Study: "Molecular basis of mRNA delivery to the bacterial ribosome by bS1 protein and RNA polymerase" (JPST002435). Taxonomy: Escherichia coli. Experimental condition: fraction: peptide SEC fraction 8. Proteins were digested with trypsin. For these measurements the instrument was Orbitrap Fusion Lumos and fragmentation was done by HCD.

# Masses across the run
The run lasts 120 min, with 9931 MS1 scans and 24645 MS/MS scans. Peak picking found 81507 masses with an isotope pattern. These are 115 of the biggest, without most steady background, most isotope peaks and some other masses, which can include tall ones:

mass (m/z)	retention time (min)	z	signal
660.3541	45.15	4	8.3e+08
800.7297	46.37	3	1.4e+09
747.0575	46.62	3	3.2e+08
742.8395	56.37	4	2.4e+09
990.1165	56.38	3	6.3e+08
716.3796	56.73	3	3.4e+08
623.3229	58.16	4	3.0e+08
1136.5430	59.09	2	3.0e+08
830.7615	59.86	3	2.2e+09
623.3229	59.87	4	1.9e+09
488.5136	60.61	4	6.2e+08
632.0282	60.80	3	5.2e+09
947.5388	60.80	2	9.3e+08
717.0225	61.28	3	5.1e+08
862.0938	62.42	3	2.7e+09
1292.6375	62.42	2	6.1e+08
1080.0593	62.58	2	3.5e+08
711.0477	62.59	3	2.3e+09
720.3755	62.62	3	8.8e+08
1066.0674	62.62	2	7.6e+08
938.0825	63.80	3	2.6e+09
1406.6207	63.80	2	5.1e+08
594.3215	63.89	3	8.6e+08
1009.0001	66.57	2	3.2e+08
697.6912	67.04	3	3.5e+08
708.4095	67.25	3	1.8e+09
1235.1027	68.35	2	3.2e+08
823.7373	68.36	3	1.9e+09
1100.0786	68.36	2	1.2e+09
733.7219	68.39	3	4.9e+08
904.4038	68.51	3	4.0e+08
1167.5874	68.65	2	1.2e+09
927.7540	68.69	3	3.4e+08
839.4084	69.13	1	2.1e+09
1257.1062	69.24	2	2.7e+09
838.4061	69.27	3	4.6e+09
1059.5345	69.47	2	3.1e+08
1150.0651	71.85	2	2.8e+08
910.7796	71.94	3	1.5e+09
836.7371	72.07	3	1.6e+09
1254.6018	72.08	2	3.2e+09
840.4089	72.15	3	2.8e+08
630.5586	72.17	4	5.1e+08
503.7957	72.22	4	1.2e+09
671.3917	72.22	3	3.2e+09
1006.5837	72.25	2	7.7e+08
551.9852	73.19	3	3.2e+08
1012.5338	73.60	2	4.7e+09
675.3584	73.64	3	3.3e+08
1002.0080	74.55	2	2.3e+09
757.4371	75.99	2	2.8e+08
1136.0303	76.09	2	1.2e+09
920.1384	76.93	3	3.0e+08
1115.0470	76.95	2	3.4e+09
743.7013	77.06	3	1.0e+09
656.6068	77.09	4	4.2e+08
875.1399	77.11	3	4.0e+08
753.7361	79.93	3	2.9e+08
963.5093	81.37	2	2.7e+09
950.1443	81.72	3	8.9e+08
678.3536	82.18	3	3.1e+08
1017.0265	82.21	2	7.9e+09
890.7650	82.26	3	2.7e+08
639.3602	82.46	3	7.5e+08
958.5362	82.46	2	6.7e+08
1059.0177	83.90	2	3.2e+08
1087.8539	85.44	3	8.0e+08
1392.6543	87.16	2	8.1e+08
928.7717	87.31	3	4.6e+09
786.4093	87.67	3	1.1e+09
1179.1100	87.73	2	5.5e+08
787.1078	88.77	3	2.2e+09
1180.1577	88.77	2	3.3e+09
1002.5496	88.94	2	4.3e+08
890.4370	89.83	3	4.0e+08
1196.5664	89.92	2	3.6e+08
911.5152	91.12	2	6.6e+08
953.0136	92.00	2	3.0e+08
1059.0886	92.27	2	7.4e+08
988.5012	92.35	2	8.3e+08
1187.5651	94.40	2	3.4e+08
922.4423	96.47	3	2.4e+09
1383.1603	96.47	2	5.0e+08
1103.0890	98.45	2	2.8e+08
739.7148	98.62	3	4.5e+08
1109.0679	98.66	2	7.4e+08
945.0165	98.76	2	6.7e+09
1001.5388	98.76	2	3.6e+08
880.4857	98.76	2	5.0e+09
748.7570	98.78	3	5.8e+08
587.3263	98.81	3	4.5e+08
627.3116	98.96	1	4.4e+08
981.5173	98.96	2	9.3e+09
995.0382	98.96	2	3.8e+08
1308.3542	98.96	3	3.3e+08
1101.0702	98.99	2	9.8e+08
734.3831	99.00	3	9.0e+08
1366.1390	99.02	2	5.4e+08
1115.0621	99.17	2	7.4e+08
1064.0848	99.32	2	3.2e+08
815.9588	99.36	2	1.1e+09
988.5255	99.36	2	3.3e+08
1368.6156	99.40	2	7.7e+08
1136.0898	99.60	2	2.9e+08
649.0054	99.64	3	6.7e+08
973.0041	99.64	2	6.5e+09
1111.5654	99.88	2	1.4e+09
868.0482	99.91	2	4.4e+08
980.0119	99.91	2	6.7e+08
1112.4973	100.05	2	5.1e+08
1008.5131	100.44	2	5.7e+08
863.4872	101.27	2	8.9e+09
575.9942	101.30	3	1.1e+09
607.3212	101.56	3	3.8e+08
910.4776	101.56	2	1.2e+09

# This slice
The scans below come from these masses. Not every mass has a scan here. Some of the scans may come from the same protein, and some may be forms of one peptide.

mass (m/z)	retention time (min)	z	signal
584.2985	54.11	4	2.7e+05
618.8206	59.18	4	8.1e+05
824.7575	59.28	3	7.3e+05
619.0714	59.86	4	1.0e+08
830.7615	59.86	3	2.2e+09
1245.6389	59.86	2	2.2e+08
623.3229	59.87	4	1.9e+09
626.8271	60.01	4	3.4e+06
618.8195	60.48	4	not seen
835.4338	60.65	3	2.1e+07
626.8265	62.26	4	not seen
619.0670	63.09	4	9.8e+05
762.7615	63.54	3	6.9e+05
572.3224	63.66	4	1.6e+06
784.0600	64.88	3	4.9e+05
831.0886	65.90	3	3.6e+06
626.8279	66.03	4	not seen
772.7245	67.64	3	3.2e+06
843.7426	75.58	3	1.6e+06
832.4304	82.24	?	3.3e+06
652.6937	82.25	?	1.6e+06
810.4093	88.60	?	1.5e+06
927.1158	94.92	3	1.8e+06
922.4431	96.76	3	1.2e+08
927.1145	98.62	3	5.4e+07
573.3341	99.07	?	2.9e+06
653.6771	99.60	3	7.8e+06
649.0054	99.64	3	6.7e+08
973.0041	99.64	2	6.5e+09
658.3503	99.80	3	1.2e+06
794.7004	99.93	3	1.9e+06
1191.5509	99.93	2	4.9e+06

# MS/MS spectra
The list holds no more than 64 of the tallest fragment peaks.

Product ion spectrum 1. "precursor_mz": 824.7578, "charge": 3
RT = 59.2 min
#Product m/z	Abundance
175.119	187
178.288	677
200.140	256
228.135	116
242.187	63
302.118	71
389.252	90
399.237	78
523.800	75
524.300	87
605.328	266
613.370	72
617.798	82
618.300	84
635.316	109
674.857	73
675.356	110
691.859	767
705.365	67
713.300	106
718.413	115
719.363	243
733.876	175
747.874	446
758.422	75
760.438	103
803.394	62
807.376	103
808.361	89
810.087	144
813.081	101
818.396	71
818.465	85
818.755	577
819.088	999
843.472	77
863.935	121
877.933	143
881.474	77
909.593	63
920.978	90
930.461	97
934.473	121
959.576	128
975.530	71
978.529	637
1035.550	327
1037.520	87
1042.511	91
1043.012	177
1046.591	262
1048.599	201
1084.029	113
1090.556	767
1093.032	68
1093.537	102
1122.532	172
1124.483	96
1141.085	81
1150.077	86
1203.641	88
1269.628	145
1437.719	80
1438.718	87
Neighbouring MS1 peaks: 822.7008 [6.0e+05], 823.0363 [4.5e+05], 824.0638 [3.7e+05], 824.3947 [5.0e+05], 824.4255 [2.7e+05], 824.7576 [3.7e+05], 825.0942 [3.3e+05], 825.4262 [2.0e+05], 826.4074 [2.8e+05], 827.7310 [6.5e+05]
Proposed peptides:
  RIETLFTNDLD(-18.01)HGPYISETLR [high]
From: DNA-directed RNA polymerase subunit beta (rpoB, P0A8V4)
Interpreted peaks: 175.119 (y1), 389.252 (y3), 399.237 (b3), 605.328 (y5), 613.370 (b5), 635.316 (y11 2+), 691.859 (y12 2+), 718.413 (y6), 719.363 (b12 2+), 747.874 (b13 2+), 760.438 (b6), 818.755 (p-H2O 3+), 819.088 (p-NH3 3+), 843.472 (b7-H2O), 877.933 (b15 2+), 881.474 (y7), 930.461 (y16 2+), 934.473 (b16 2+), 975.530 (b8), 978.529 (y8), 1035.550 (y9), 1037.520 (y18 2+), 1042.511 (b18 2+), 1043.012 (b18 2+ iso1), 1084.029 (b19-H2O 2+), 1090.556 (b9), 1093.032 (b19 2+), 1093.537 (y19-NH3 2+), 1150.077 (y20-NH3 2+), 1203.641 (b10), 1269.628 (y11), 1437.719 (b12), 1438.718 (b12 iso1)

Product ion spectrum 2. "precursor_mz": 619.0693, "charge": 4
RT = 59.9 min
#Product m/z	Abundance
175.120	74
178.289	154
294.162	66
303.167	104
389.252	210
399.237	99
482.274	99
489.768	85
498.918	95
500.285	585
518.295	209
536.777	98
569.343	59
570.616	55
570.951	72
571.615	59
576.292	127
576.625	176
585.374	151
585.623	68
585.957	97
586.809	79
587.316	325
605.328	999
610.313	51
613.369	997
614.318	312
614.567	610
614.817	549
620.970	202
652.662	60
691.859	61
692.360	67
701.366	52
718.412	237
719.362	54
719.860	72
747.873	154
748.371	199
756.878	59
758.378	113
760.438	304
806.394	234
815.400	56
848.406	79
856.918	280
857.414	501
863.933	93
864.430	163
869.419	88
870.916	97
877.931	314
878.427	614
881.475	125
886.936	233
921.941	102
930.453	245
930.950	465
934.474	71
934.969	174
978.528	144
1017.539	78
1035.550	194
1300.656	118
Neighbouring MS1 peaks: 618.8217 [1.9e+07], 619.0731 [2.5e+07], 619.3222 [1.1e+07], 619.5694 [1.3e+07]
Relative to scan 1, this peptide measures about 1.00 Da heavier. Recurring here: scan 1's b6, y1, y3, y5, y6, y7, y8 and y9. Shifted by that mass, divided by the ion's charge: that scan's b12 2+ to 719.860, b13 2+ to 748.371, b15 2+ to 878.427, b16 2+ to 934.969, y16 2+ to 930.950.
Proposed peptides:
  RIETLFTN(-17.03)DLDHGPYISETLR [moderate]
From: DNA-directed RNA polymerase subunit beta (rpoB, P0A8V4), if the peptide is right
Interpreted peaks: 175.120 (y1), 294.162 (y5-H2O 2+), 303.167 (y5 2+), 389.252 (y3), 399.237 (b3), 482.274 (b4-H2O), 489.768 (y8 2+), 500.285 (b4), 518.295 (y4), 585.374 (a5), 585.957 (b15 3+), 586.809 (y10 2+), 587.316 (y5-H2O), 605.328 (y5), 613.369 (b5), 614.567 (p-H2O 4+), 614.817 (p-H2O 4+ iso1), 620.970 (y16 3+), 652.662 (b17 3+), 691.859 (y12-H2O 2+), 692.360 (y12-H2O 2+ iso1), 718.412 (y6), 719.860 (b12 2+), 748.371 (b13 2+), 758.378 (y13 2+), 760.438 (b6), 848.406 (y15-H2O 2+), 857.414 (y15 2+), 869.419 (b15-H2O 2+), 878.427 (b15 2+), 881.475 (y7), 921.941 (y16-H2O 2+), 930.950 (y16 2+), 934.969 (b16 2+), 978.528 (y8), 1017.539 (y9-H2O), 1035.550 (y9)

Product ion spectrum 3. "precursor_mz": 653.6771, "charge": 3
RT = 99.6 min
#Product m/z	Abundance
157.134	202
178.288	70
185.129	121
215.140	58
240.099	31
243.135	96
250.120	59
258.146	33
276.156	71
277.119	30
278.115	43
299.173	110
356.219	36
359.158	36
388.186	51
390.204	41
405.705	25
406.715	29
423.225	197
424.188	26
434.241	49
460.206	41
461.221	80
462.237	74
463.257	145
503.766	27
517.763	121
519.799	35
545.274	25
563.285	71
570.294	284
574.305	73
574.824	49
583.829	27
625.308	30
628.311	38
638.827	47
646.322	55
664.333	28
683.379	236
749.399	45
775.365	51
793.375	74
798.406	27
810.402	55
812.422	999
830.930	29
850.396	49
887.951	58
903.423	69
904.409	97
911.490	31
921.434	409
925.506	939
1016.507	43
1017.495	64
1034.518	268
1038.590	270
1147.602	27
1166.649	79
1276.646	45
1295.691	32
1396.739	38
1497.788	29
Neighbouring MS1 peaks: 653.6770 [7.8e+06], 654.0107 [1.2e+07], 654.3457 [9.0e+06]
Proposed peptides: not identified

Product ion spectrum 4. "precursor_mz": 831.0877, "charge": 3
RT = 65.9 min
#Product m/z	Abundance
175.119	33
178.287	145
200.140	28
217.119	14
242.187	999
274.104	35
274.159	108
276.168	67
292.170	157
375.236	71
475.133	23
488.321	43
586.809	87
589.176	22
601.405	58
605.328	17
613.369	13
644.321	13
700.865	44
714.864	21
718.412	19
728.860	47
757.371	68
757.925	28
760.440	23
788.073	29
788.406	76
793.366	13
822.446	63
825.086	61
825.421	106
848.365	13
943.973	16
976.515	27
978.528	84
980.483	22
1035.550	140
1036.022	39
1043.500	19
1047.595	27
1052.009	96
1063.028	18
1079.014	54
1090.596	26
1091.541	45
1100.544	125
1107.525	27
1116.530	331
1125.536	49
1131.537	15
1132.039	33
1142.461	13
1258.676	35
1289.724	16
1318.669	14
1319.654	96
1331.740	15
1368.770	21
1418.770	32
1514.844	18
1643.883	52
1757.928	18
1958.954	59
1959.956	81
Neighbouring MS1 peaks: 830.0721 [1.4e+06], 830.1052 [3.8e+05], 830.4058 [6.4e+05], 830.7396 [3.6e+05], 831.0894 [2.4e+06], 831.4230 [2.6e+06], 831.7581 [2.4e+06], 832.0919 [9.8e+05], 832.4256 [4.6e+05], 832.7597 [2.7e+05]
Compared with scan 1, the neutral mass is about 18.99 Da heavier. The peaks in common include that scan's b5, b6, y1, y5, y6, y8 and y9. Moved by the same mass, divided by the ion's charge: scan 1's b12 2+ to 728.860, b13 2+ to 757.371, b16 2+ to 943.973, b18 2+ to 1052.009.
Proposed peptides:
  RIETLFTN(+0.98)DLDHGPYISETLR [high]
From: DNA-directed RNA polymerase subunit beta (rpoB, P0A8V4)
Interpreted peaks: 175.119 (y1), 586.809 (y10 2+), 605.328 (y5), 613.369 (b5), 644.321 (y11 2+), 700.865 (y12 2+), 718.412 (y6), 728.860 (b12 2+), 757.371 (b13 2+), 760.440 (b6), 825.086 (p-H2O 3+), 825.421 (p-NH3 3+), 943.973 (b16 2+), 976.515 (b8), 978.528 (y8), 1035.550 (y9), 1043.500 (b18-NH3 2+), 1052.009 (b18 2+), 1091.541 (b9), 1319.654 (b11)

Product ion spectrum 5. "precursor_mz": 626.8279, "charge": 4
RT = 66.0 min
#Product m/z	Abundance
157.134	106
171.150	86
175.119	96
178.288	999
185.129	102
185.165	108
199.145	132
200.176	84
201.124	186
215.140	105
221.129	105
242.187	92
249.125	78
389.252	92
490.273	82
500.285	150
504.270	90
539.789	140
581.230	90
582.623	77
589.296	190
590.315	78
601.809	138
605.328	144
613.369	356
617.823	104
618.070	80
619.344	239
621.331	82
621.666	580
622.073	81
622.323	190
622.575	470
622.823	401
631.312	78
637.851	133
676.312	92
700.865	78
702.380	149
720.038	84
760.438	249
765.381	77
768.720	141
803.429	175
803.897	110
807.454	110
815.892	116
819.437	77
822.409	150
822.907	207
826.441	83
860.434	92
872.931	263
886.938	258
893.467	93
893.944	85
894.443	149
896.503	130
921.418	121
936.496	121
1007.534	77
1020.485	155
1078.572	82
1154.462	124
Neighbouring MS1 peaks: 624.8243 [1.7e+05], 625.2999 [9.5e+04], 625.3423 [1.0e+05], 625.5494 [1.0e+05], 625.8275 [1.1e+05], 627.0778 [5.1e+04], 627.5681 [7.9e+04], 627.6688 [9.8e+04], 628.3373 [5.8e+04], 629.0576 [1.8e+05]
Proposed peptides: unassigned

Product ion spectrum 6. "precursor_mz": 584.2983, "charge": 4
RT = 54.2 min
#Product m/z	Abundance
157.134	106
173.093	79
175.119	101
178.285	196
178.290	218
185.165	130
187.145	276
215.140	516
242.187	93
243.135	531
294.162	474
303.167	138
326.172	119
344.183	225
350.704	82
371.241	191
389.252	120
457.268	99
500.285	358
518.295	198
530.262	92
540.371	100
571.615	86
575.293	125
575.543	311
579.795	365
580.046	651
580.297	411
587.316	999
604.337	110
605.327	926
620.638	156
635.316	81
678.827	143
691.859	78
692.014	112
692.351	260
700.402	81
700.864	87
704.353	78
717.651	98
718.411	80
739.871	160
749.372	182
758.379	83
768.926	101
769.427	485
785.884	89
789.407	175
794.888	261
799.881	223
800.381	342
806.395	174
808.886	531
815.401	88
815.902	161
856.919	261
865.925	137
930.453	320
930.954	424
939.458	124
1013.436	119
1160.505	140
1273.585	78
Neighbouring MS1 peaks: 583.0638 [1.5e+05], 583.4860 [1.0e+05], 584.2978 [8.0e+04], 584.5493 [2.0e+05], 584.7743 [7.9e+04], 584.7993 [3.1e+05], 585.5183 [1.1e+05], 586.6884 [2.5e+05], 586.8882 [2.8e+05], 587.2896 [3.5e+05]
Relative to scan 1, this peptide measures about 138.09 Da lighter. The peaks in common include that scan's y1, y3, y5 and y6. Shifted by that mass, divided by the ion's charge: scan 1's b13 2+ to 678.827 (b12 2+ here), b15 2+ to 808.886 (b14 2+ here).
Proposed peptides:
  IETLFTNDLDHGPYISETLR [very high]
From: DNA-directed RNA polymerase subunit beta (rpoB, P0A8V4)
Interpreted peaks: 175.119 (y1), 215.140 (a2), 243.135 (b2), 294.162 (y5-H2O 2+), 303.167 (y5 2+), 326.172 (b3-H2O), 344.183 (b3), 350.704 (y6-H2O 2+), 371.241 (y3-H2O), 389.252 (y3), 457.268 (b4), 500.285 (y4-H2O), 518.295 (y4), 579.795 (p-H2O 4+), 580.046 (p-NH3 4+), 580.297 (p-NH3 4+ iso1), 587.316 (y5-H2O), 604.337 (b5), 605.327 (y5), 635.316 (y11-H2O 2+), 678.827 (b12 2+), 691.859 (y12-H2O 2+), 692.351 (y12-NH3 2+), 700.402 (y6-H2O), 700.864 (y12 2+), 718.411 (y6), 749.372 (y13-H2O 2+), 758.379 (y13 2+), 799.881 (b14-H2O 2+), 800.381 (b14-H2O 2+ iso1), 806.395 (y14-H2O 2+), 808.886 (b14 2+), 815.401 (y14 2+), 815.902 (y14 2+ iso1), 856.919 (b15-NH3 2+), 865.925 (y15 2+), 930.453 (y16-H2O 2+), 930.954 (y16-H2O 2+ iso1), 939.458 (y16 2+)

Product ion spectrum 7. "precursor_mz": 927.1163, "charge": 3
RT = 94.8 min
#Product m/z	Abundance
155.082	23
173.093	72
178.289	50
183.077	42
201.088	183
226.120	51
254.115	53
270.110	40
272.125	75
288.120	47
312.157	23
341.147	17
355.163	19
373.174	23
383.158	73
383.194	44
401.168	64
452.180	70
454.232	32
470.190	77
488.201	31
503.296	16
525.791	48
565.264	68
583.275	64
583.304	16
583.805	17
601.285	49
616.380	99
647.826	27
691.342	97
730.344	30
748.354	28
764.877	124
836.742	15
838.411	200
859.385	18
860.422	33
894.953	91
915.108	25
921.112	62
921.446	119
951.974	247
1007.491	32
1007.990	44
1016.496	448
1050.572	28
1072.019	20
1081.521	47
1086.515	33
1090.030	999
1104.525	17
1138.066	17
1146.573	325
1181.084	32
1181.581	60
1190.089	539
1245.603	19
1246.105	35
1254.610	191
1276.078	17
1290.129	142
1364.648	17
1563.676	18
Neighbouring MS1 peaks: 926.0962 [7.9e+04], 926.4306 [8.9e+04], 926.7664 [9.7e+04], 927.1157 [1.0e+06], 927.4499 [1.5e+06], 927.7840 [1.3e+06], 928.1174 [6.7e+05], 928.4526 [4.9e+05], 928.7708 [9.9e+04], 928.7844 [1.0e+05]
Proposed peptides:
  EAAESLFENLFFSEDRYDLSAVGR(+14.02) [moderate]
From: DNA-directed RNA polymerase subunit beta (rpoB, P0A8V4), if the peptide is right
Interpreted peaks: 173.093 (a2), 183.077 (b2-H2O), 201.088 (b2), 254.115 (b3-H2O), 270.110 (internal AES-H2O), 272.125 (b3), 288.120 (internal AES), 373.174 (a4), 383.158 (b4-H2O), 401.168 (b4), 470.190 (b5-H2O), 488.201 (b5), 503.296 (y5), 525.791 (y9 2+), 583.275 (b6-H2O), 583.304 (y10 2+), 583.805 (y10 2+ iso1), 601.285 (b6), 616.380 (y6), 647.826 (y11 2+), 691.342 (y12 2+), 730.344 (b7-H2O), 748.354 (b7), 764.877 (y13 2+), 836.742 (y21 3+), 838.411 (y14 2+), 859.385 (b8-H2O), 860.422 (y22 3+), 894.953 (y15 2+), 921.112 (p-H2O 3+), 921.446 (p-NH3 3+), 951.974 (y16 2+), 1007.491 (y17-H2O 2+), 1007.990 (y17-NH3 2+), 1016.496 (y17 2+), 1050.572 (y9), 1081.521 (y18-NH3 2+), 1086.515 (b10-H2O), 1090.030 (y18 2+), 1104.525 (b10), 1138.066 (y19-NH3 2+), 1146.573 (y19 2+), 1181.084 (y20-H2O 2+), 1181.581 (y20-NH3 2+), 1190.089 (y20 2+), 1245.603 (y21-H2O 2+), 1246.105 (y21-NH3 2+), 1254.610 (y21 2+), 1290.129 (y22 2+), 1364.648 (y12-NH3)

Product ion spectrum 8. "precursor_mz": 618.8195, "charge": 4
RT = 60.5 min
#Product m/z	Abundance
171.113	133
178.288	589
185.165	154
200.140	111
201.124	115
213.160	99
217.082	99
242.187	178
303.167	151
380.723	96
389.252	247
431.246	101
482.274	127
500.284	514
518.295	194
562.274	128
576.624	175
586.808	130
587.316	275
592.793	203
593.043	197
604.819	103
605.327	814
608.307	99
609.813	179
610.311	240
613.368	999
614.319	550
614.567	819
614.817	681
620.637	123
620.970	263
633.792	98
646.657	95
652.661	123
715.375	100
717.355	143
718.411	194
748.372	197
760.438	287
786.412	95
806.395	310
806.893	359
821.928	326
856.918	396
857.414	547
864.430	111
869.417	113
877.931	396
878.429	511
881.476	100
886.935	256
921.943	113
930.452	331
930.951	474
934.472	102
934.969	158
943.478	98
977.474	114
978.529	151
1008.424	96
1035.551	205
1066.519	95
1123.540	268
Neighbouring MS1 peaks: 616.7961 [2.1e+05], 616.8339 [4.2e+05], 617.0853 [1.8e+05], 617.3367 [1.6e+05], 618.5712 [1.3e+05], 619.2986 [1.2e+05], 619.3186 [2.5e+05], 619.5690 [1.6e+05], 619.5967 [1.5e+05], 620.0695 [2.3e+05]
Proposed peptides:
  RIETLFTNDLD(-18.01)HGPYISETLR [low]
  RIETLFTND(-18.01)LDHGPYISETLR [low]
The fragments leave the site open.
From: DNA-directed RNA polymerase subunit beta (rpoB, P0A8V4)
Interpreted peaks (top candidate): 201.124 (internal IS), 217.082 (internal SE), 303.167 (y5 2+), 380.723 (b6 2+), 389.252 (y3), 431.246 (b7 2+), 482.274 (b4-H2O), 500.284 (b4), 518.295 (y4), 586.808 (y10 2+), 587.316 (y5-H2O), 605.327 (y5), 613.368 (b5), 614.319 (p-H2O 4+), 614.567 (p-NH3 4+), 614.817 (p-NH3 4+ iso1), 620.637 (y16 3+), 620.970 (y16 3+ iso1), 718.411 (y6), 760.438 (b6), 806.395 (y14 2+), 806.893 (y14 2+ iso1), 856.918 (y15 2+), 857.414 (y15 2+ iso1), 869.417 (b15-NH3 2+), 877.931 (b15 2+), 878.429 (b15 2+ iso1), 881.476 (y7), 921.943 (y16-NH3 2+), 930.452 (y16 2+), 930.951 (y16 2+ iso1), 934.472 (b16 2+), 934.969 (b16 2+ iso1), 978.529 (y8), 1035.551 (y9)

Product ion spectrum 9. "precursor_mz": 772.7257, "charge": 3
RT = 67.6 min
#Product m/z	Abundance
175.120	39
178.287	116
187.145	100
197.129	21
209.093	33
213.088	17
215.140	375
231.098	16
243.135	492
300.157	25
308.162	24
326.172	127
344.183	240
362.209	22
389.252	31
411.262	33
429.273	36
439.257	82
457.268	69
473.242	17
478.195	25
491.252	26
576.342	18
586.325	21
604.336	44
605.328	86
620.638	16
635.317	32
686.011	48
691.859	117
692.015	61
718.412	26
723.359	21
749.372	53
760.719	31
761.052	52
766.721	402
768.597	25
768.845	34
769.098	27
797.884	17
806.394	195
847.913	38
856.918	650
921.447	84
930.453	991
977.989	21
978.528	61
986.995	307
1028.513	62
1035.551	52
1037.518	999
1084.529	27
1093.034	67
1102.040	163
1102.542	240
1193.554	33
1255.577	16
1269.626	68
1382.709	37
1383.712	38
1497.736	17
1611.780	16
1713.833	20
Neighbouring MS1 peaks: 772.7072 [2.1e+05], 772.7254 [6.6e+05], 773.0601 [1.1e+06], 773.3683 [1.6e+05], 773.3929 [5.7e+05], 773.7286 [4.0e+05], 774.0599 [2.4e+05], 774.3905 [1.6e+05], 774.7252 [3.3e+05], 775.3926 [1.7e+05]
Relative to scan 6, this peptide measures about 18.01 Da lighter. The peaks in common include scan 6's b2, b3, b4, b5, y1, y3, y5 and y6. Moved by the same mass, divided by the ion's charge: scan 6's y12 2+ to 691.859, y13 2+ to 749.372, y14 2+ to 806.394, y15 2+ to 856.918, y16 2+ to 930.453.
Proposed peptides:
  IETLFTNDLD(-18.01)HGPYISETLR [high]
From: DNA-directed RNA polymerase subunit beta (rpoB, P0A8V4)
Interpreted peaks: 175.120 (y1), 213.088 (internal ET-H2O), 215.140 (a2), 231.098 (internal ET), 243.135 (b2), 326.172 (b3-H2O), 344.183 (b3), 362.209 (internal TLF), 389.252 (y3), 429.273 (a4), 439.257 (b4-H2O), 457.268 (b4), 478.195 (internal FTND), 491.252 (internal ETLF), 576.342 (a5), 586.325 (b5-H2O), 604.336 (b5), 605.328 (y5), 635.317 (y11 2+), 691.859 (y12 2+), 692.015 (y18 3+), 718.412 (y6), 749.372 (y13 2+), 766.721 (p-H2O 3+), 797.884 (y14-NH3 2+), 806.394 (y14 2+), 847.913 (b15-NH3 2+), 856.918 (y15 2+), 921.447 (y16-H2O 2+), 930.453 (y16 2+), 977.989 (y17-H2O 2+), 978.528 (y8), 986.995 (y17 2+), 1028.513 (y18-H2O 2+), 1035.551 (y9), 1037.518 (y18 2+), 1093.034 (y19-H2O 2+), 1102.040 (y19 2+), 1102.542 (y19 2+ iso1), 1269.626 (y11), 1382.709 (y12), 1383.712 (y12 iso1), 1497.736 (y13), 1611.780 (y14)

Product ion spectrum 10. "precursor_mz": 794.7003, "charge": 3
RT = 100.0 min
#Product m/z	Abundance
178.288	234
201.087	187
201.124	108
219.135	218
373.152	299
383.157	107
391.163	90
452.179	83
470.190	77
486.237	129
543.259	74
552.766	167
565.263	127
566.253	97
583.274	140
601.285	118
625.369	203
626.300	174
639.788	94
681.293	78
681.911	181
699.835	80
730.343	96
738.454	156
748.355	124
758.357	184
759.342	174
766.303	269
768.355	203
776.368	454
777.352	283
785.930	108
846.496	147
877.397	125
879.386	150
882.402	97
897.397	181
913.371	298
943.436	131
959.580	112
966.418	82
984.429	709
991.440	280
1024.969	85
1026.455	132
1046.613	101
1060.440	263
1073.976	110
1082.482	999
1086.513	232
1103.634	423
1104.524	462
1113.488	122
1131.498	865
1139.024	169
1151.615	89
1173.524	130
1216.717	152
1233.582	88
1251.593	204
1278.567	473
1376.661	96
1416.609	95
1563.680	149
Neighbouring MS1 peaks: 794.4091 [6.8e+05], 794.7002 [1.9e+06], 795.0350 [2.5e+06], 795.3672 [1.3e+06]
Proposed peptides:
  EAAESLFENLFFSEDRYDLS [very high]
From: DNA-directed RNA polymerase subunit beta (rpoB, P0A8V4)
Interpreted peaks: 201.087 (b2), 201.124 (y2-H2O), 219.135 (y2), 373.152 (internal FEN-H2O), 383.157 (b4-H2O), 391.163 (internal FEN), 470.190 (b5-H2O), 566.253 (y9 2+), 583.274 (b6-H2O), 601.285 (b6), 639.788 (y10 2+), 730.343 (b7-H2O), 748.355 (b7), 768.355 (y6), 877.397 (b8), 879.386 (y7-H2O), 882.402 (y14-H2O 2+), 897.397 (y7), 943.436 (b16 2+), 966.418 (y8-H2O), 984.429 (y8), 991.440 (b9), 1024.969 (b17 2+), 1073.976 (b18-NH3 2+), 1082.482 (b18 2+), 1086.513 (b10-H2O), 1104.524 (b10), 1113.488 (y9-H2O), 1131.498 (y9), 1139.024 (b19 2+), 1233.582 (b11-H2O), 1251.593 (b11), 1278.567 (y10)

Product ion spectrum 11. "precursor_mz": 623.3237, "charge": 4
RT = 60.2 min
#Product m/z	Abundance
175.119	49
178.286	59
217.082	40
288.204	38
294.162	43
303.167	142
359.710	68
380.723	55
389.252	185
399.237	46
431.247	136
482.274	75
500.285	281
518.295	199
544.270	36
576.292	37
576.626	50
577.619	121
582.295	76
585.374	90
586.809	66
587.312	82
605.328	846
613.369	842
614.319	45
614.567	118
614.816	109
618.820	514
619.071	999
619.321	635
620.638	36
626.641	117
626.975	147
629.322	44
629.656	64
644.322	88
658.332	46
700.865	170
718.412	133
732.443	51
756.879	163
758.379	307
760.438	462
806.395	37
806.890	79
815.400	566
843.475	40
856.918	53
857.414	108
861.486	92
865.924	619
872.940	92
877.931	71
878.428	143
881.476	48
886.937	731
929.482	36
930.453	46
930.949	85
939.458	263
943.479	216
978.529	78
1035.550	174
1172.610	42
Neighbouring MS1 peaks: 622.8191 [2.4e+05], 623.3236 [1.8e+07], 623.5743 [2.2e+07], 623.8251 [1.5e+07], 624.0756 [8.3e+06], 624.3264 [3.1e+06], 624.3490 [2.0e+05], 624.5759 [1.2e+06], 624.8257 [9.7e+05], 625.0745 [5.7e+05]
Against scan 4, this peptide measures about 0.98 Da lighter. Recurring here: that scan's y1, y5, y6, y8, y9, y10 2+, y11 2+ and y12 2+. Shifted by that mass, divided by the ion's charge: that scan's b13 2+ to 756.879, b16 2+ to 943.479.
Proposed peptides:
  RIETLFTNDLDHGPYISETLR [very high]
From: DNA-directed RNA polymerase subunit beta (rpoB, P0A8V4)
Interpreted peaks: 175.119 (y1), 217.082 (internal SE), 288.204 (y2), 294.162 (y5-H2O 2+), 303.167 (y5 2+), 359.710 (y6 2+), 380.723 (b6 2+), 389.252 (y3), 399.237 (b3), 431.247 (b7 2+), 482.274 (b4-H2O), 500.285 (b4), 518.295 (y4), 577.619 (y15 3+), 585.374 (a5), 586.809 (y10 2+), 587.312 (y5-H2O), 605.328 (y5), 613.369 (b5), 618.820 (p-H2O 4+), 619.071 (p-NH3 4+), 619.321 (p-NH3 4+ iso1), 626.641 (y16 3+), 626.975 (y16 3+ iso1), 629.322 (b16 3+), 629.656 (b16 3+ iso1), 644.322 (y11 2+), 658.332 (b17 3+), 700.865 (y12 2+), 718.412 (y6), 732.443 (a6), 756.879 (b13 2+), 758.379 (y13 2+), 760.438 (b6), 806.395 (y14-H2O 2+), 806.890 (y14-NH3 2+), 815.400 (y14 2+), 843.475 (b7-H2O), 856.918 (y15-H2O 2+), 857.414 (y15-NH3 2+), 861.486 (b7), 865.924 (y15 2+), 877.931 (b15-H2O 2+), 878.428 (b15-NH3 2+), 881.476 (y7), 886.937 (b15 2+), 930.453 (y16-H2O 2+), 930.949 (y16-NH3 2+), 939.458 (y16 2+), 943.479 (b16 2+), 978.529 (y8), 1035.550 (y9), 1172.610 (y10)

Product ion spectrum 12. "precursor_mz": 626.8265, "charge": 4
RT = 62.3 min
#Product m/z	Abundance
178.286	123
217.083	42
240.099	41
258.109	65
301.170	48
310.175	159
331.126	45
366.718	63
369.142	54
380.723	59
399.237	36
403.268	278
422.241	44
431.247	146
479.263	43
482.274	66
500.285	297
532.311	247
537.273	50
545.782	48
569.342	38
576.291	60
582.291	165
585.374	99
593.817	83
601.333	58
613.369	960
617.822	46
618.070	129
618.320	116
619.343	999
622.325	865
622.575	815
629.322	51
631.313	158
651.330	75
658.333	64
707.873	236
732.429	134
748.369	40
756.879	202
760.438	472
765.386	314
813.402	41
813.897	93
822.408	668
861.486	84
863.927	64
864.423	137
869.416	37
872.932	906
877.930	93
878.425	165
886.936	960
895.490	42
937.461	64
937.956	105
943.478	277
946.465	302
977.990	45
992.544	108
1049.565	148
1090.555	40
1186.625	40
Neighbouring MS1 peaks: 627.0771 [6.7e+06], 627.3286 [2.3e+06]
Compared with scan 11, this peptide measures about 14.01 Da heavier. The peaks in common include scan 11's b6 2+, b7, b7 2+, b13 2+, b15 2+, b16 2+, b16 3+ and b17 3+. Shifted by that mass, divided by the ion's charge: scan 11's y3 to 403.268, y4 to 532.311, y5 to 619.343, y5 2+ to 310.175, y6 to 732.429.
Proposed peptides:
  RIETLFTNDLDHGPYISETLR(+14.02) [low]
  RIETLFTNDLDHGPYISE(+14.02)TLR [very low]
The fragments leave the site open.
From: DNA-directed RNA polymerase subunit beta (rpoB, P0A8V4)
Interpreted peaks (top candidate): 217.083 (internal SE), 301.170 (y5-H2O 2+), 310.175 (y5 2+), 331.126 (internal TND), 366.718 (y6 2+), 380.723 (b6 2+), 399.237 (b3), 403.268 (y3), 422.241 (b7-H2O 2+), 431.247 (b7 2+), 479.263 (b8-H2O 2+), 482.274 (b4-H2O), 500.285 (b4), 532.311 (y4), 537.273 (b14 3+), 545.782 (b9 2+), 582.291 (y15 3+), 585.374 (a5), 593.817 (y10 2+), 601.333 (y5-H2O), 613.369 (b5), 619.343 (y5), 622.325 (p-H2O 4+), 622.575 (p-NH3 4+), 629.322 (b16 3+), 631.313 (y16 3+), 651.330 (y11 2+), 658.333 (b17 3+), 707.873 (y12 2+), 732.429 (y6), 748.369 (b13-NH3 2+), 756.879 (b13 2+), 760.438 (b6), 765.386 (y13 2+), 813.402 (y14-H2O 2+), 813.897 (y14-NH3 2+), 822.408 (y14 2+), 861.486 (b7), 863.927 (y15-H2O 2+), 864.423 (y15-NH3 2+), 872.932 (y15 2+), 877.930 (b15-H2O 2+), 878.425 (b15-NH3 2+), 886.936 (b15 2+), 895.490 (y7), 937.461 (y16-H2O 2+), 937.956 (y16-NH3 2+), 943.478 (b16 2+), 946.465 (y16 2+), 977.990 (b17-H2O 2+), 992.544 (y8), 1049.565 (y9), 1090.555 (b9), 1186.625 (y10)

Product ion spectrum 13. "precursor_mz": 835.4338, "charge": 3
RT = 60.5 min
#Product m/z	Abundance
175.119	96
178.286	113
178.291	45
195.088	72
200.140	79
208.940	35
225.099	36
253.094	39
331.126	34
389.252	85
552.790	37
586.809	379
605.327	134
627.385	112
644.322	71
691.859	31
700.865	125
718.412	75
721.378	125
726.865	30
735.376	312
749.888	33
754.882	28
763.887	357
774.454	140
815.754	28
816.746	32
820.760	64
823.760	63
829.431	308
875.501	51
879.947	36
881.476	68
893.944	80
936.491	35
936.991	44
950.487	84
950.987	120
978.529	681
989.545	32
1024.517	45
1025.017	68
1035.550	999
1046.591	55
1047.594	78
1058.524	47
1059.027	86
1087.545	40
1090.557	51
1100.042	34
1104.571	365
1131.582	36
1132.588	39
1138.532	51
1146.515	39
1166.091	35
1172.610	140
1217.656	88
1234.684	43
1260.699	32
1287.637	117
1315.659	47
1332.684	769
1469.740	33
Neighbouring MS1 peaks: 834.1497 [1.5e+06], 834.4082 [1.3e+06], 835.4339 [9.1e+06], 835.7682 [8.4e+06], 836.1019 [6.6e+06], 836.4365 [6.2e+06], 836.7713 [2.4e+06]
Relative to scan 11, the neutral mass is about 14.01 Da heavier. Shared peaks include that scan's y6, y7, y8, y9, y10, y10 2+, y11 2+ and y12 2+. Shifted by that mass, divided by the ion's charge: scan 11's b5 to 627.385, b6 to 774.454, b7 to 875.501, b13 2+ to 763.887, b15 2+ to 893.944.
Proposed peptides:
  RIE(+14.02)TLFTNDLDHGPYISETLR [low]
  R(+14.02)IETLFTNDLDHGPYISETLR [very low]
The fragments leave the site open.
From: DNA-directed RNA polymerase subunit beta (rpoB, P0A8V4)
Interpreted peaks (top candidate): 175.119 (y1), 195.088 (internal HG), 225.099 (internal DH-CO), 253.094 (internal DH), 331.126 (internal TND), 389.252 (y3), 552.790 (b9 2+), 586.809 (y10 2+), 605.327 (y5), 627.385 (b5), 644.322 (y11 2+), 691.859 (y12-H2O 2+), 700.865 (y12 2+), 718.412 (y6), 726.865 (b12-NH3 2+), 735.376 (b12 2+), 754.882 (b13-H2O 2+), 763.887 (b13 2+), 774.454 (b6), 829.431 (p-H2O 3+), 875.501 (b7), 881.476 (y7), 893.944 (b15 2+), 950.487 (b16 2+), 950.987 (b16 2+ iso1), 978.529 (y8), 989.545 (b8), 1035.550 (y9), 1058.524 (b18 2+), 1059.027 (b18 2+ iso1), 1087.545 (b9-NH3), 1100.042 (b19-H2O 2+), 1104.571 (b9), 1166.091 (y20-NH3 2+), 1172.610 (y10), 1217.656 (b10), 1287.637 (y11), 1315.659 (b11-NH3), 1332.684 (b11), 1469.740 (b12)

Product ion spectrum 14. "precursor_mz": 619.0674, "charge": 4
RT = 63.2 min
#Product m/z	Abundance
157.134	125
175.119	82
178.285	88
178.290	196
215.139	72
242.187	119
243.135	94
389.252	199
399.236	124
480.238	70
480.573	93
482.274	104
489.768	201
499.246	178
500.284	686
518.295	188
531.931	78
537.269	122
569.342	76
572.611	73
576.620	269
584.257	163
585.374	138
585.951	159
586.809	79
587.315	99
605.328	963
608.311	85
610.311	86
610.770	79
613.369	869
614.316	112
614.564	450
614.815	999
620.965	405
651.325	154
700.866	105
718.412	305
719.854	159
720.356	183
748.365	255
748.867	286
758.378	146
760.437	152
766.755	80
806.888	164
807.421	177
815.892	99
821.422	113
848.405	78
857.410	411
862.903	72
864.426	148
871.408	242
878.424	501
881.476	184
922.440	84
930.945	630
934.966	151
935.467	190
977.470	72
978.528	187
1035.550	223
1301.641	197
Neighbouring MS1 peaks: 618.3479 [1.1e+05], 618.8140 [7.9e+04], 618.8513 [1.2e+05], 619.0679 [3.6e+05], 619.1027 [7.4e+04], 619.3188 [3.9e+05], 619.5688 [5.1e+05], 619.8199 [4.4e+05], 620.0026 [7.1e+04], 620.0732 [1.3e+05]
Relative to scan 11, the neutral mass is about 17.03 Da lighter. Shared peaks include that scan's y5, y6, y7, y8, y9, y10 2+, y12 2+ and y13 2+. Moved by the same mass, divided by the ion's charge: scan 11's b13 2+ to 748.365, b15 2+ to 878.424, b16 2+ to 934.966, y14 2+ to 806.888, y15 2+ to 857.410.
Proposed peptides:
  RIETLFTN(-17.03)DLDHGPYISETLR [moderate]
From: DNA-directed RNA polymerase subunit beta (rpoB, P0A8V4), if the peptide is right
Interpreted peaks: 175.119 (y1), 215.139 (internal TL), 243.135 (internal IE), 389.252 (y3), 399.236 (b3), 480.238 (b12 3+), 480.573 (b12 3+ iso1), 482.274 (b4-H2O), 489.768 (y8 2+), 499.246 (b13 3+), 500.284 (b4), 518.295 (y4), 537.269 (b9 2+), 585.374 (a5), 585.951 (b15 3+), 586.809 (y10 2+), 587.315 (y5-H2O), 605.328 (y5), 613.369 (b5), 614.564 (p-H2O 4+), 614.815 (p-NH3 4+), 620.965 (y16 3+), 651.325 (b11 2+), 700.866 (y12 2+), 718.412 (y6), 719.854 (b12 2+), 720.356 (b12 2+ iso1), 748.365 (b13 2+), 748.867 (b13 2+ iso1), 758.378 (y13 2+), 760.437 (b6), 806.888 (y14 2+), 848.405 (y15-H2O 2+), 857.410 (y15 2+), 878.424 (b15 2+), 881.476 (y7), 922.440 (y16-NH3 2+), 930.945 (y16 2+), 934.966 (b16 2+), 935.467 (b16 2+ iso1), 978.528 (y8), 1035.550 (y9), 1301.641 (b11)

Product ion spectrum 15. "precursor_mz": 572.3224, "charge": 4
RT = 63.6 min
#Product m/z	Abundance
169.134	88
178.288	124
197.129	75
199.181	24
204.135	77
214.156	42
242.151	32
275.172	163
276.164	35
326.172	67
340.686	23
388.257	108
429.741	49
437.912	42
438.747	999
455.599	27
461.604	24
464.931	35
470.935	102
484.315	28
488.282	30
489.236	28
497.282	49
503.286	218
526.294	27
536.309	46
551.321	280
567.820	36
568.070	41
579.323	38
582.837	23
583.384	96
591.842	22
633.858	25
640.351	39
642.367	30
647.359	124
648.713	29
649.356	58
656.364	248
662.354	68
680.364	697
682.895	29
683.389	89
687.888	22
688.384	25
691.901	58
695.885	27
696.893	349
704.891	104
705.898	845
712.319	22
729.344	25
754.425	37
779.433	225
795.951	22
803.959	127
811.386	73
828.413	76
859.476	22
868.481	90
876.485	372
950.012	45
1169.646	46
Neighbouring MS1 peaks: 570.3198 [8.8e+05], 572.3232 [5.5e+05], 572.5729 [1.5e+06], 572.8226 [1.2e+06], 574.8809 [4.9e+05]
Proposed peptides:
  QLEKDDVKLIEVPVEYIAGK [very high]
From: DNA-directed RNA polymerase subunit beta (rpoB, P0A8V4)
Interpreted peaks: 169.134 (internal VP-CO), 197.129 (internal VP), 204.135 (y2), 214.156 (a2), 242.151 (b2), 275.172 (y3), 276.164 (y5 2+), 326.172 (internal EVP), 340.686 (y6 2+), 388.257 (y4), 429.741 (y8-H2O 2+), 437.912 (b11 3+), 438.747 (y8 2+), 470.935 (b12 3+), 484.315 (internal KLIE), 488.282 (y9 2+), 489.236 (internal PVEY), 503.286 (b13 3+), 526.294 (b9-H2O 2+), 536.309 (b14 3+), 551.321 (y5), 567.820 (p-H2O 4+), 568.070 (p-NH3 4+), 579.323 (b15 3+), 582.837 (b10-H2O 2+), 591.842 (b10 2+), 647.359 (b11-H2O 2+), 656.364 (b11 2+), 662.354 (y6-H2O), 680.364 (y6), 696.893 (b12-H2O 2+), 705.898 (b12 2+), 712.319 (b6-NH3), 729.344 (b6), 754.425 (b13 2+), 779.433 (y7), 803.959 (b14 2+), 811.386 (b7-NH3), 828.413 (b7), 859.476 (b15-H2O 2+), 868.481 (b15 2+), 876.485 (y8), 950.012 (b16 2+)

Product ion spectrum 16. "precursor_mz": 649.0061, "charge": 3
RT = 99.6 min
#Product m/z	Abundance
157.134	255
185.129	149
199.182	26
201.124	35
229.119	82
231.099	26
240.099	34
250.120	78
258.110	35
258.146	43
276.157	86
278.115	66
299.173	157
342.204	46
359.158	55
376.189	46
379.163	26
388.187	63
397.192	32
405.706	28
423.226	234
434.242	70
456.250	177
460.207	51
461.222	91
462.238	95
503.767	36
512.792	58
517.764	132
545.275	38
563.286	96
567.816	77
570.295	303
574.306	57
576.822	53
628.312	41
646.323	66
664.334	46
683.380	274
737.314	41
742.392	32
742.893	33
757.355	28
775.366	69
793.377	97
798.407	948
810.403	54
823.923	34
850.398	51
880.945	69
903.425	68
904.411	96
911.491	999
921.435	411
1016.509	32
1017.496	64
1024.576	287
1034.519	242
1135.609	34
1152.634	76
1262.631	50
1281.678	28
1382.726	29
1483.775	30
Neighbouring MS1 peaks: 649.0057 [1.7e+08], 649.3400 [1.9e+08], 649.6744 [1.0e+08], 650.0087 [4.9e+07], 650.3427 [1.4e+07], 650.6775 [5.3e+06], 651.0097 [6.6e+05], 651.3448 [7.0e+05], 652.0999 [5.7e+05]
Proposed peptides:
  ALNYTTEQILDLFFEK [very high]
From: DNA-directed RNA polymerase subunit beta (rpoB, P0A8V4)
Interpreted peaks: 157.134 (a2), 185.129 (b2), 201.124 (internal LD-CO), 229.119 (internal LD), 231.099 (internal TE), 240.099 (internal EQ-H2O), 250.120 (internal NY-CO), 258.110 (internal EQ), 258.146 (y2-H2O), 276.157 (y2), 278.115 (internal NY), 299.173 (b3), 342.204 (internal ILD), 359.158 (internal TEQ), 376.189 (internal DLF), 379.163 (internal NYT), 423.226 (y3), 434.242 (a4), 456.250 (y7 2+), 460.207 (internal TTEQ), 462.238 (b4), 512.792 (y8 2+), 545.275 (b5-H2O), 563.286 (b5), 567.816 (y9-H2O 2+), 570.295 (y4), 576.822 (y9 2+), 646.323 (b6-H2O), 664.334 (b6), 683.380 (y5), 742.392 (y12 2+), 742.893 (y12 2+ iso1), 775.366 (b7-H2O), 793.377 (b7), 798.407 (y6), 823.923 (y13 2+), 880.945 (y14 2+), 903.425 (b8-H2O), 904.411 (b8-NH3), 911.491 (y7), 921.435 (b8), 1016.509 (b9-H2O), 1017.496 (b9-NH3), 1024.576 (y8), 1034.519 (b9), 1135.609 (y9-NH3), 1152.634 (y9), 1262.631 (b11), 1281.678 (y10), 1382.726 (y11), 1483.775 (y12)

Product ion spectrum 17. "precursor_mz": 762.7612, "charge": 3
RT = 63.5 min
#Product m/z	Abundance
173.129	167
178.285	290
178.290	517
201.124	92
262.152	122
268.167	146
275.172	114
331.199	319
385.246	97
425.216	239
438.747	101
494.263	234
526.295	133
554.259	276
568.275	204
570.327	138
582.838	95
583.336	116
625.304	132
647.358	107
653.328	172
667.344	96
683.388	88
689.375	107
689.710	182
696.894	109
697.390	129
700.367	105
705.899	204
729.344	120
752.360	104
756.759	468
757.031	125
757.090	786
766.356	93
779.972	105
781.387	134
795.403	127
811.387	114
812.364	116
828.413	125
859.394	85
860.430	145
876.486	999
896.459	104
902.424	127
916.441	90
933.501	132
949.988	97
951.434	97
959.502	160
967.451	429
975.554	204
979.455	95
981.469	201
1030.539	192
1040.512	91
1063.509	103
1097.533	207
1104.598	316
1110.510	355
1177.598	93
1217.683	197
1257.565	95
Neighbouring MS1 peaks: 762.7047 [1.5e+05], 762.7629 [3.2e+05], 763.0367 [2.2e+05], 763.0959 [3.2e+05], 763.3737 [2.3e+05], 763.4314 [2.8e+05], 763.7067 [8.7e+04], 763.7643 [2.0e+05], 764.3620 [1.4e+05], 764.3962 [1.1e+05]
Same neutral mass as scan 15, at another charge and at about the same time. The peaks in common include that scan's b6, b7, b12 2+, y3, y8 and y8 2+.
Proposed peptides:
  QLEKDDVKLIEVPVEYIAGK [high]
From: DNA-directed RNA polymerase subunit beta (rpoB, P0A8V4)
Interpreted peaks: 275.172 (y3), 438.747 (y8 2+), 526.295 (b9-H2O 2+), 582.838 (b10-H2O 2+), 583.336 (b10-H2O 2+ iso1), 647.358 (b11-H2O 2+), 696.894 (b12-H2O 2+), 697.390 (b12-NH3 2+), 705.899 (b12 2+), 729.344 (b6), 756.759 (p-H2O 3+), 757.090 (p-NH3 3+), 811.387 (b7-NH3), 828.413 (b7), 876.486 (y8), 975.554 (y9), 1104.598 (y10), 1217.683 (y11)

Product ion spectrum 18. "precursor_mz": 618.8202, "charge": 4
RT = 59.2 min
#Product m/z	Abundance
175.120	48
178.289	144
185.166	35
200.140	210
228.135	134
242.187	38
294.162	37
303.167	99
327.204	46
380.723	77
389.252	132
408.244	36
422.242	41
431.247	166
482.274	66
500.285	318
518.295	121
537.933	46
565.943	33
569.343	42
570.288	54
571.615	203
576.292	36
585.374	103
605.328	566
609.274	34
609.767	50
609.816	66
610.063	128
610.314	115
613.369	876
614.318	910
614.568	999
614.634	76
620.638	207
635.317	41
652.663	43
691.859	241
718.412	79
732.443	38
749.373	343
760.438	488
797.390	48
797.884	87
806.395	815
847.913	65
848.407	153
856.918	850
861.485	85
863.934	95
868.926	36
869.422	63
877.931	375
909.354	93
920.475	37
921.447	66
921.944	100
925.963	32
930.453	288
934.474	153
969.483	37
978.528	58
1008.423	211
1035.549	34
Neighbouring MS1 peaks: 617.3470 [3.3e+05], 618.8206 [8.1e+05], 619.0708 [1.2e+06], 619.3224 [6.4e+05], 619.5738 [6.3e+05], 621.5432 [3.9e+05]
The same neutral mass as scan 1, in a different charge state and at about the same time. The peaks in common include that scan's y3, y5, y6, y8, y9, y11 2+, y12 2+ and y16 2+.
Proposed peptides:
  RIETLFTNDLD(-18.01)HGPYISETLR [high]
From: DNA-directed RNA polymerase subunit beta (rpoB, P0A8V4)
Interpreted peaks: 175.120 (y1), 294.162 (y5-H2O 2+), 303.167 (y5 2+), 380.723 (b6 2+), 389.252 (y3), 422.242 (b7-H2O 2+), 431.247 (b7 2+), 482.274 (b4-H2O), 500.285 (b4), 518.295 (y4), 537.933 (y14 3+), 571.615 (y15 3+), 585.374 (a5), 605.328 (y5), 613.369 (b5), 614.318 (p-H2O 4+), 614.568 (p-NH3 4+), 620.638 (y16 3+), 635.317 (y11 2+), 691.859 (y12 2+), 718.412 (y6), 732.443 (a6), 749.373 (y13 2+), 760.438 (b6), 797.390 (y14-H2O 2+), 797.884 (y14-NH3 2+), 806.395 (y14 2+), 847.913 (y15-H2O 2+), 848.407 (y15-NH3 2+), 856.918 (y15 2+), 861.485 (b7), 868.926 (b15-H2O 2+), 869.422 (b15-NH3 2+), 877.931 (b15 2+), 921.447 (y16-H2O 2+), 921.944 (y16-NH3 2+), 925.963 (b16-NH3 2+), 930.453 (y16 2+), 934.474 (b16 2+), 969.483 (b17-NH3 2+), 978.528 (y8), 1035.549 (y9)

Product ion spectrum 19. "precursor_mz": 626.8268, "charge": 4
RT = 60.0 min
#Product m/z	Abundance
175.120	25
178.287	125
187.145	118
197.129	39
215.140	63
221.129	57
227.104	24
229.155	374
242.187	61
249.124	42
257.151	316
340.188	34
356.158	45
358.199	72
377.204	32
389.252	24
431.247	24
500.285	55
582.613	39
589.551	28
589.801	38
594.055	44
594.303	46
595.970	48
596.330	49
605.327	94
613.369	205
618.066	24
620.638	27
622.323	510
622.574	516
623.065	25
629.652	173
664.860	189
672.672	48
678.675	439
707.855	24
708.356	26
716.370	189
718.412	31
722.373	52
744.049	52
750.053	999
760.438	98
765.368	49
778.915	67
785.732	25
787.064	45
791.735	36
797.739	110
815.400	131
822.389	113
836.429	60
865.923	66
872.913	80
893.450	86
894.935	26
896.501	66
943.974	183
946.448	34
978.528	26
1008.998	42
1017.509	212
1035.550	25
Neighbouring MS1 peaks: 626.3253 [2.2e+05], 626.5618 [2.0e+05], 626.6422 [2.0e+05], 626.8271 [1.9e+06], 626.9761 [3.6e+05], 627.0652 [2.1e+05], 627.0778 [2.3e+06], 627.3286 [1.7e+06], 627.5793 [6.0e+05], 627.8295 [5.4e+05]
Proposed peptides: unknown

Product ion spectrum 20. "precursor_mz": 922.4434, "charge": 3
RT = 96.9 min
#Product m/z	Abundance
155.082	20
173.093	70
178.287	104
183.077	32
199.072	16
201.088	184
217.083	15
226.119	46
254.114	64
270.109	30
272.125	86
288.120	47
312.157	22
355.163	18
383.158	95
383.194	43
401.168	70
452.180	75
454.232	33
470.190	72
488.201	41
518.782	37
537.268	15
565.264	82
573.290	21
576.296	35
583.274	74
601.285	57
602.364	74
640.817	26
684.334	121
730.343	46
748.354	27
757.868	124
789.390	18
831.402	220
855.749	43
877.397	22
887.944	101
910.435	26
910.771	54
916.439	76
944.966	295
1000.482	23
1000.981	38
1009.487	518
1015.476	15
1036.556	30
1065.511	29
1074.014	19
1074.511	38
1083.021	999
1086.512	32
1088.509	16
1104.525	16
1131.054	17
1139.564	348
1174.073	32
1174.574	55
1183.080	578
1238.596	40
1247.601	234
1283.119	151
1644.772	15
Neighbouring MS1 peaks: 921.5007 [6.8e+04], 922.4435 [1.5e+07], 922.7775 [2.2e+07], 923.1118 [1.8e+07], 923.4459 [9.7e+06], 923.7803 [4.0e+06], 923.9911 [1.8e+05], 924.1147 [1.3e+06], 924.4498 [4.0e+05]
Relative to scan 10, the neutral mass is about 383.23 Da heavier. Recurring here: scan 10's b2, b6, b7, b8 and b10. Shifted by that mass, divided by the ion's charge: scan 10's y2 to 602.364 (y6 here), y9 2+ to 757.868 (y13 2+ here), y10 2+ to 831.402 (y14 2+ here).
Proposed peptides:
  EAAESLFENLFFSEDRYDLSAVGR [very high]
From: DNA-directed RNA polymerase subunit beta (rpoB, P0A8V4)
Interpreted peaks: 173.093 (a2), 183.077 (b2-H2O), 199.072 (internal ES-H2O), 201.088 (b2), 217.083 (internal ES), 254.114 (b3-H2O), 270.109 (internal AES-H2O), 272.125 (b3), 288.120 (internal AES), 383.158 (b4-H2O), 401.168 (b4), 470.190 (b5-H2O), 488.201 (b5), 518.782 (y9 2+), 573.290 (a6), 576.296 (y10 2+), 583.274 (b6-H2O), 601.285 (b6), 602.364 (y6), 640.817 (y11 2+), 684.334 (y12 2+), 730.343 (b7-H2O), 748.354 (b7), 757.868 (y13 2+), 831.402 (y14 2+), 855.749 (y22 3+), 877.397 (b8), 887.944 (y15 2+), 916.439 (p-H2O 3+), 944.966 (y16 2+), 1000.482 (y17-H2O 2+), 1000.981 (y17-NH3 2+), 1009.487 (y17 2+), 1036.556 (y9), 1074.014 (y18-H2O 2+), 1074.511 (y18-NH3 2+), 1083.021 (y18 2+), 1086.512 (b10-H2O), 1104.525 (b10), 1131.054 (y19-NH3 2+), 1139.564 (y19 2+), 1174.073 (y20-H2O 2+), 1174.574 (y20-NH3 2+), 1183.080 (y20 2+), 1238.596 (y21-H2O 2+), 1247.601 (y21 2+), 1283.119 (y22 2+), 1644.772 (y14-NH3)

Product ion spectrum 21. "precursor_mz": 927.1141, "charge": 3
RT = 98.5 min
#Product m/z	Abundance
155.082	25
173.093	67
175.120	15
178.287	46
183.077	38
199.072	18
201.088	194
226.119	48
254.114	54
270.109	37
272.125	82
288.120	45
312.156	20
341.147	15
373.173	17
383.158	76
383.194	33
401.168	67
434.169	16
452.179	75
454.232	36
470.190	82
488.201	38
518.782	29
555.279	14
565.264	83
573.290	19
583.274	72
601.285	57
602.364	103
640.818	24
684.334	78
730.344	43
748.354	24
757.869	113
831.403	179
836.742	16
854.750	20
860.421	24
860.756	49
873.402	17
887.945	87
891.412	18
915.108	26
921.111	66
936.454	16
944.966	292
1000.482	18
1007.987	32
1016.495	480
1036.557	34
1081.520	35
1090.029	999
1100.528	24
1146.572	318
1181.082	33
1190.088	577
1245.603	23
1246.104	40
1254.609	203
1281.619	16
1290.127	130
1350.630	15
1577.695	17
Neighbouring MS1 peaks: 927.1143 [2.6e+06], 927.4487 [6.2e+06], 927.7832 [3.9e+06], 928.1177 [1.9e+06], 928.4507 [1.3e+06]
Relative to scan 20, the neutral mass is about 14.01 Da heavier. Recurring here: scan 20's y9, y9 2+, y11 2+, y12 2+, y13 2+, y14 2+, y15 2+ and y16 2+. Shifted by that mass, divided by the ion's charge: scan 20's b8 to 891.412, y17 2+ to 1016.495, y18 2+ to 1090.029, y19 2+ to 1146.572, y20 2+ to 1190.088.
Proposed peptides:
  EAAESLFE(+14.02)NLFFSEDRYDLSAVGR [high]
From: DNA-directed RNA polymerase subunit beta (rpoB, P0A8V4)
Interpreted peaks: 173.093 (a2), 175.120 (y1), 183.077 (b2-H2O), 201.088 (b2), 254.114 (b3-H2O), 270.109 (internal AES-H2O), 272.125 (b3), 288.120 (internal AES), 373.173 (a4), 383.158 (b4-H2O), 401.168 (b4), 470.190 (b5-H2O), 488.201 (b5), 518.782 (y9 2+), 573.290 (a6), 583.274 (b6-H2O), 601.285 (b6), 602.364 (y6), 640.818 (y11 2+), 684.334 (y12 2+), 730.344 (b7-H2O), 748.354 (b7), 757.869 (y13 2+), 831.403 (y14 2+), 836.742 (y21 3+), 860.421 (y22 3+), 860.756 (y22 3+ iso1), 873.402 (b8-H2O), 887.945 (y15 2+), 891.412 (b8), 921.111 (p-H2O 3+), 936.454 (y16-NH3 2+), 944.966 (y16 2+), 1007.987 (y17-NH3 2+), 1016.495 (y17 2+), 1036.557 (y9), 1081.520 (y18-NH3 2+), 1090.029 (y18 2+), 1100.528 (b10-H2O), 1146.572 (y19 2+), 1181.082 (y20-H2O 2+), 1190.088 (y20 2+), 1245.603 (y21-H2O 2+), 1246.104 (y21-NH3 2+), 1254.609 (y21 2+), 1281.619 (y22-NH3 2+), 1290.127 (y22 2+), 1350.630 (y12-NH3)

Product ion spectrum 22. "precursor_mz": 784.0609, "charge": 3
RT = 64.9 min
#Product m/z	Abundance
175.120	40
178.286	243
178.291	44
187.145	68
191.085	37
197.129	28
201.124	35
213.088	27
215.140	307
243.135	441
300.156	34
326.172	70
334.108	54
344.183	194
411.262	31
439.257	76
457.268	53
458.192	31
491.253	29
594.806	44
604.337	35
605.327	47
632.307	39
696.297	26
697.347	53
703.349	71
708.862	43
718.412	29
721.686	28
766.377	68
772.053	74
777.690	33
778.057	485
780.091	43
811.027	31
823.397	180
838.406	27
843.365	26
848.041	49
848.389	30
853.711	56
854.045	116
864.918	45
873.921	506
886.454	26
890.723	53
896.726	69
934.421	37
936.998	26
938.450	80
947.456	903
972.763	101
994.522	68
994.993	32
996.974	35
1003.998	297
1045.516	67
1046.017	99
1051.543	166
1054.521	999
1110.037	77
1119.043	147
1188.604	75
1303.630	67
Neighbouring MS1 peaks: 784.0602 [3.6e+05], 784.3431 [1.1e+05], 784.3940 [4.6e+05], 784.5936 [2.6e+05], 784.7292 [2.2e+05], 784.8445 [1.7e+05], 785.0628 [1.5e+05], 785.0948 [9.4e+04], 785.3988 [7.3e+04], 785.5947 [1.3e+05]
Relative to scan 6, this peptide measures about 16.00 Da heavier. The peaks in common include that scan's b2, b3, b4, b5, y1, y5 and y6. Shifted by that mass, divided by the ion's charge: that scan's y12 2+ to 708.862, y13 2+ to 766.377, y14 2+ to 823.397, y15 2+ to 873.921, y16 2+ to 947.456.
Proposed peptides:
  IETLFTNDLDHGP(+15.99)YISETLR [moderate]
From: DNA-directed RNA polymerase subunit beta (rpoB, P0A8V4), if the peptide is right
Interpreted peaks: 175.120 (y1), 201.124 (internal IS), 215.140 (a2), 243.135 (b2), 326.172 (b3-H2O), 344.183 (b3), 439.257 (b4-H2O), 457.268 (b4), 458.192 (internal NDLD), 491.253 (internal ETLF), 594.806 (y10 2+), 604.337 (b5), 605.327 (y5), 703.349 (y18 3+), 708.862 (y12 2+), 718.412 (y6), 766.377 (y13 2+), 778.057 (p-H2O 3+), 823.397 (y14 2+), 864.918 (b15-NH3 2+), 873.921 (y15 2+), 938.450 (y16-H2O 2+), 947.456 (y16 2+), 994.522 (y8), 994.993 (y17-H2O 2+), 1003.998 (y17 2+), 1045.516 (y18-H2O 2+), 1046.017 (y18-NH3 2+), 1051.543 (y9), 1054.521 (y18 2+), 1110.037 (y19-H2O 2+), 1119.043 (y19 2+), 1188.604 (y10), 1303.630 (y11)

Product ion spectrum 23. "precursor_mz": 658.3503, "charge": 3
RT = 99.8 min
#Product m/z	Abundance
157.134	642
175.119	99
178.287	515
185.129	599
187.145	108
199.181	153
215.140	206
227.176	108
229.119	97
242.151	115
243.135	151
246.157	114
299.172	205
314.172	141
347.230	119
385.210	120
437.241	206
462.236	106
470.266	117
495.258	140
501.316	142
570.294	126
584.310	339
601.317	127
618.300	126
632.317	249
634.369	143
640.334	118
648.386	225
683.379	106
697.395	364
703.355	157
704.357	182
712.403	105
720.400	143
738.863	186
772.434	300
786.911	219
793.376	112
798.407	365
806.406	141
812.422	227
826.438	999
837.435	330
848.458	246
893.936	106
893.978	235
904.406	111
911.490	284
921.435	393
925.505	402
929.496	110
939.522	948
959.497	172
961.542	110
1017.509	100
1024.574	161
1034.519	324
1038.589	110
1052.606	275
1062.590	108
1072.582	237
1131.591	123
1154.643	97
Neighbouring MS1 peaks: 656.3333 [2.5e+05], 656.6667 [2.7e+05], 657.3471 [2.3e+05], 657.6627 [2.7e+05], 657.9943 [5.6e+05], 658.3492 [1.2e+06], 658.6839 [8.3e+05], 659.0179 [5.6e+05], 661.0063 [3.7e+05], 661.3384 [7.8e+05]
Proposed peptides: no confident match

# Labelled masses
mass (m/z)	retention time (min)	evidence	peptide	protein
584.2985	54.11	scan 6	IETLFTNDLDHGPYISETLR	rpoB
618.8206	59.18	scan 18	RIETLFTNDLD(-18.01)HGPYISETLR	rpoB
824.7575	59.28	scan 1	RIETLFTNDLD(-18.01)HGPYISETLR	rpoB
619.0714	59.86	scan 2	RIETLFTN(-17.03)DLDHGPYISETLR (uncertain)	rpoB, if the peptide is right
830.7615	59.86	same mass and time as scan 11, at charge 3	RIETLFTNDLDHGPYISETLR	rpoB
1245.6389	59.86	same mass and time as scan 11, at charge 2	RIETLFTNDLDHGPYISETLR	rpoB
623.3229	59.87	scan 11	RIETLFTNDLDHGPYISETLR	rpoB
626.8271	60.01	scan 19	unknown	-
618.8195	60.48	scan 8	RIETLFTNDLD(-18.01)HGPYISETLR (site uncertain)	rpoB
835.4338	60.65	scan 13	RIE(+14.02)TLFTNDLDHGPYISETLR (site uncertain)	rpoB
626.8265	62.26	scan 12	RIETLFTNDLDHGPYISETLR(+14.02) (site uncertain)	rpoB
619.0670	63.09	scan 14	RIETLFTN(-17.03)DLDHGPYISETLR (uncertain)	rpoB, if the peptide is right
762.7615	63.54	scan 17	QLEKDDVKLIEVPVEYIAGK	rpoB
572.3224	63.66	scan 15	QLEKDDVKLIEVPVEYIAGK	rpoB
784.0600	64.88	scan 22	IETLFTNDLDHGP(+15.99)YISETLR (uncertain)	rpoB, if the peptide is right
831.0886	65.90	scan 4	RIETLFTN(+0.98)DLDHGPYISETLR	rpoB
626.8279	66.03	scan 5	unknown	-
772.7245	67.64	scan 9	IETLFTNDLD(-18.01)HGPYISETLR	rpoB
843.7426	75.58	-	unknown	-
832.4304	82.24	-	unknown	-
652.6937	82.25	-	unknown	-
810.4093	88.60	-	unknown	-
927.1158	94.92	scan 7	EAAESLFENLFFSEDRYDLSAVGR(+14.02) (uncertain)	rpoB, if the peptide is right
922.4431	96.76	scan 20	EAAESLFENLFFSEDRYDLSAVGR	rpoB
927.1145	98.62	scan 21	EAAESLFE(+14.02)NLFFSEDRYDLSAVGR	rpoB
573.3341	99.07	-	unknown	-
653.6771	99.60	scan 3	unknown	-
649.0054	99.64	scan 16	ALNYTTEQILDLFFEK	rpoB
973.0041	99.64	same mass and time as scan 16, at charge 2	ALNYTTEQILDLFFEK	rpoB
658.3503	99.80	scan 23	unknown	-
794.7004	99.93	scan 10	EAAESLFENLFFSEDRYDLS	rpoB
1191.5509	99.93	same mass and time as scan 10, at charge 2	EAAESLFENLFFSEDRYDLS	rpoB

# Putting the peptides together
- Scans 1, 4, 6, 8, 9, 10, 11, 12, 13, 15, 16, 17, 18, 20 and 21: 6 peptides of DNA-directed RNA polymerase subunit beta (rpoB, P0A8V4). These scans cover residues 212-227, 276-295, 332-352 and 379-402 of its 1342 residues. Scans 2, 7, 14 and 22 may belong here too.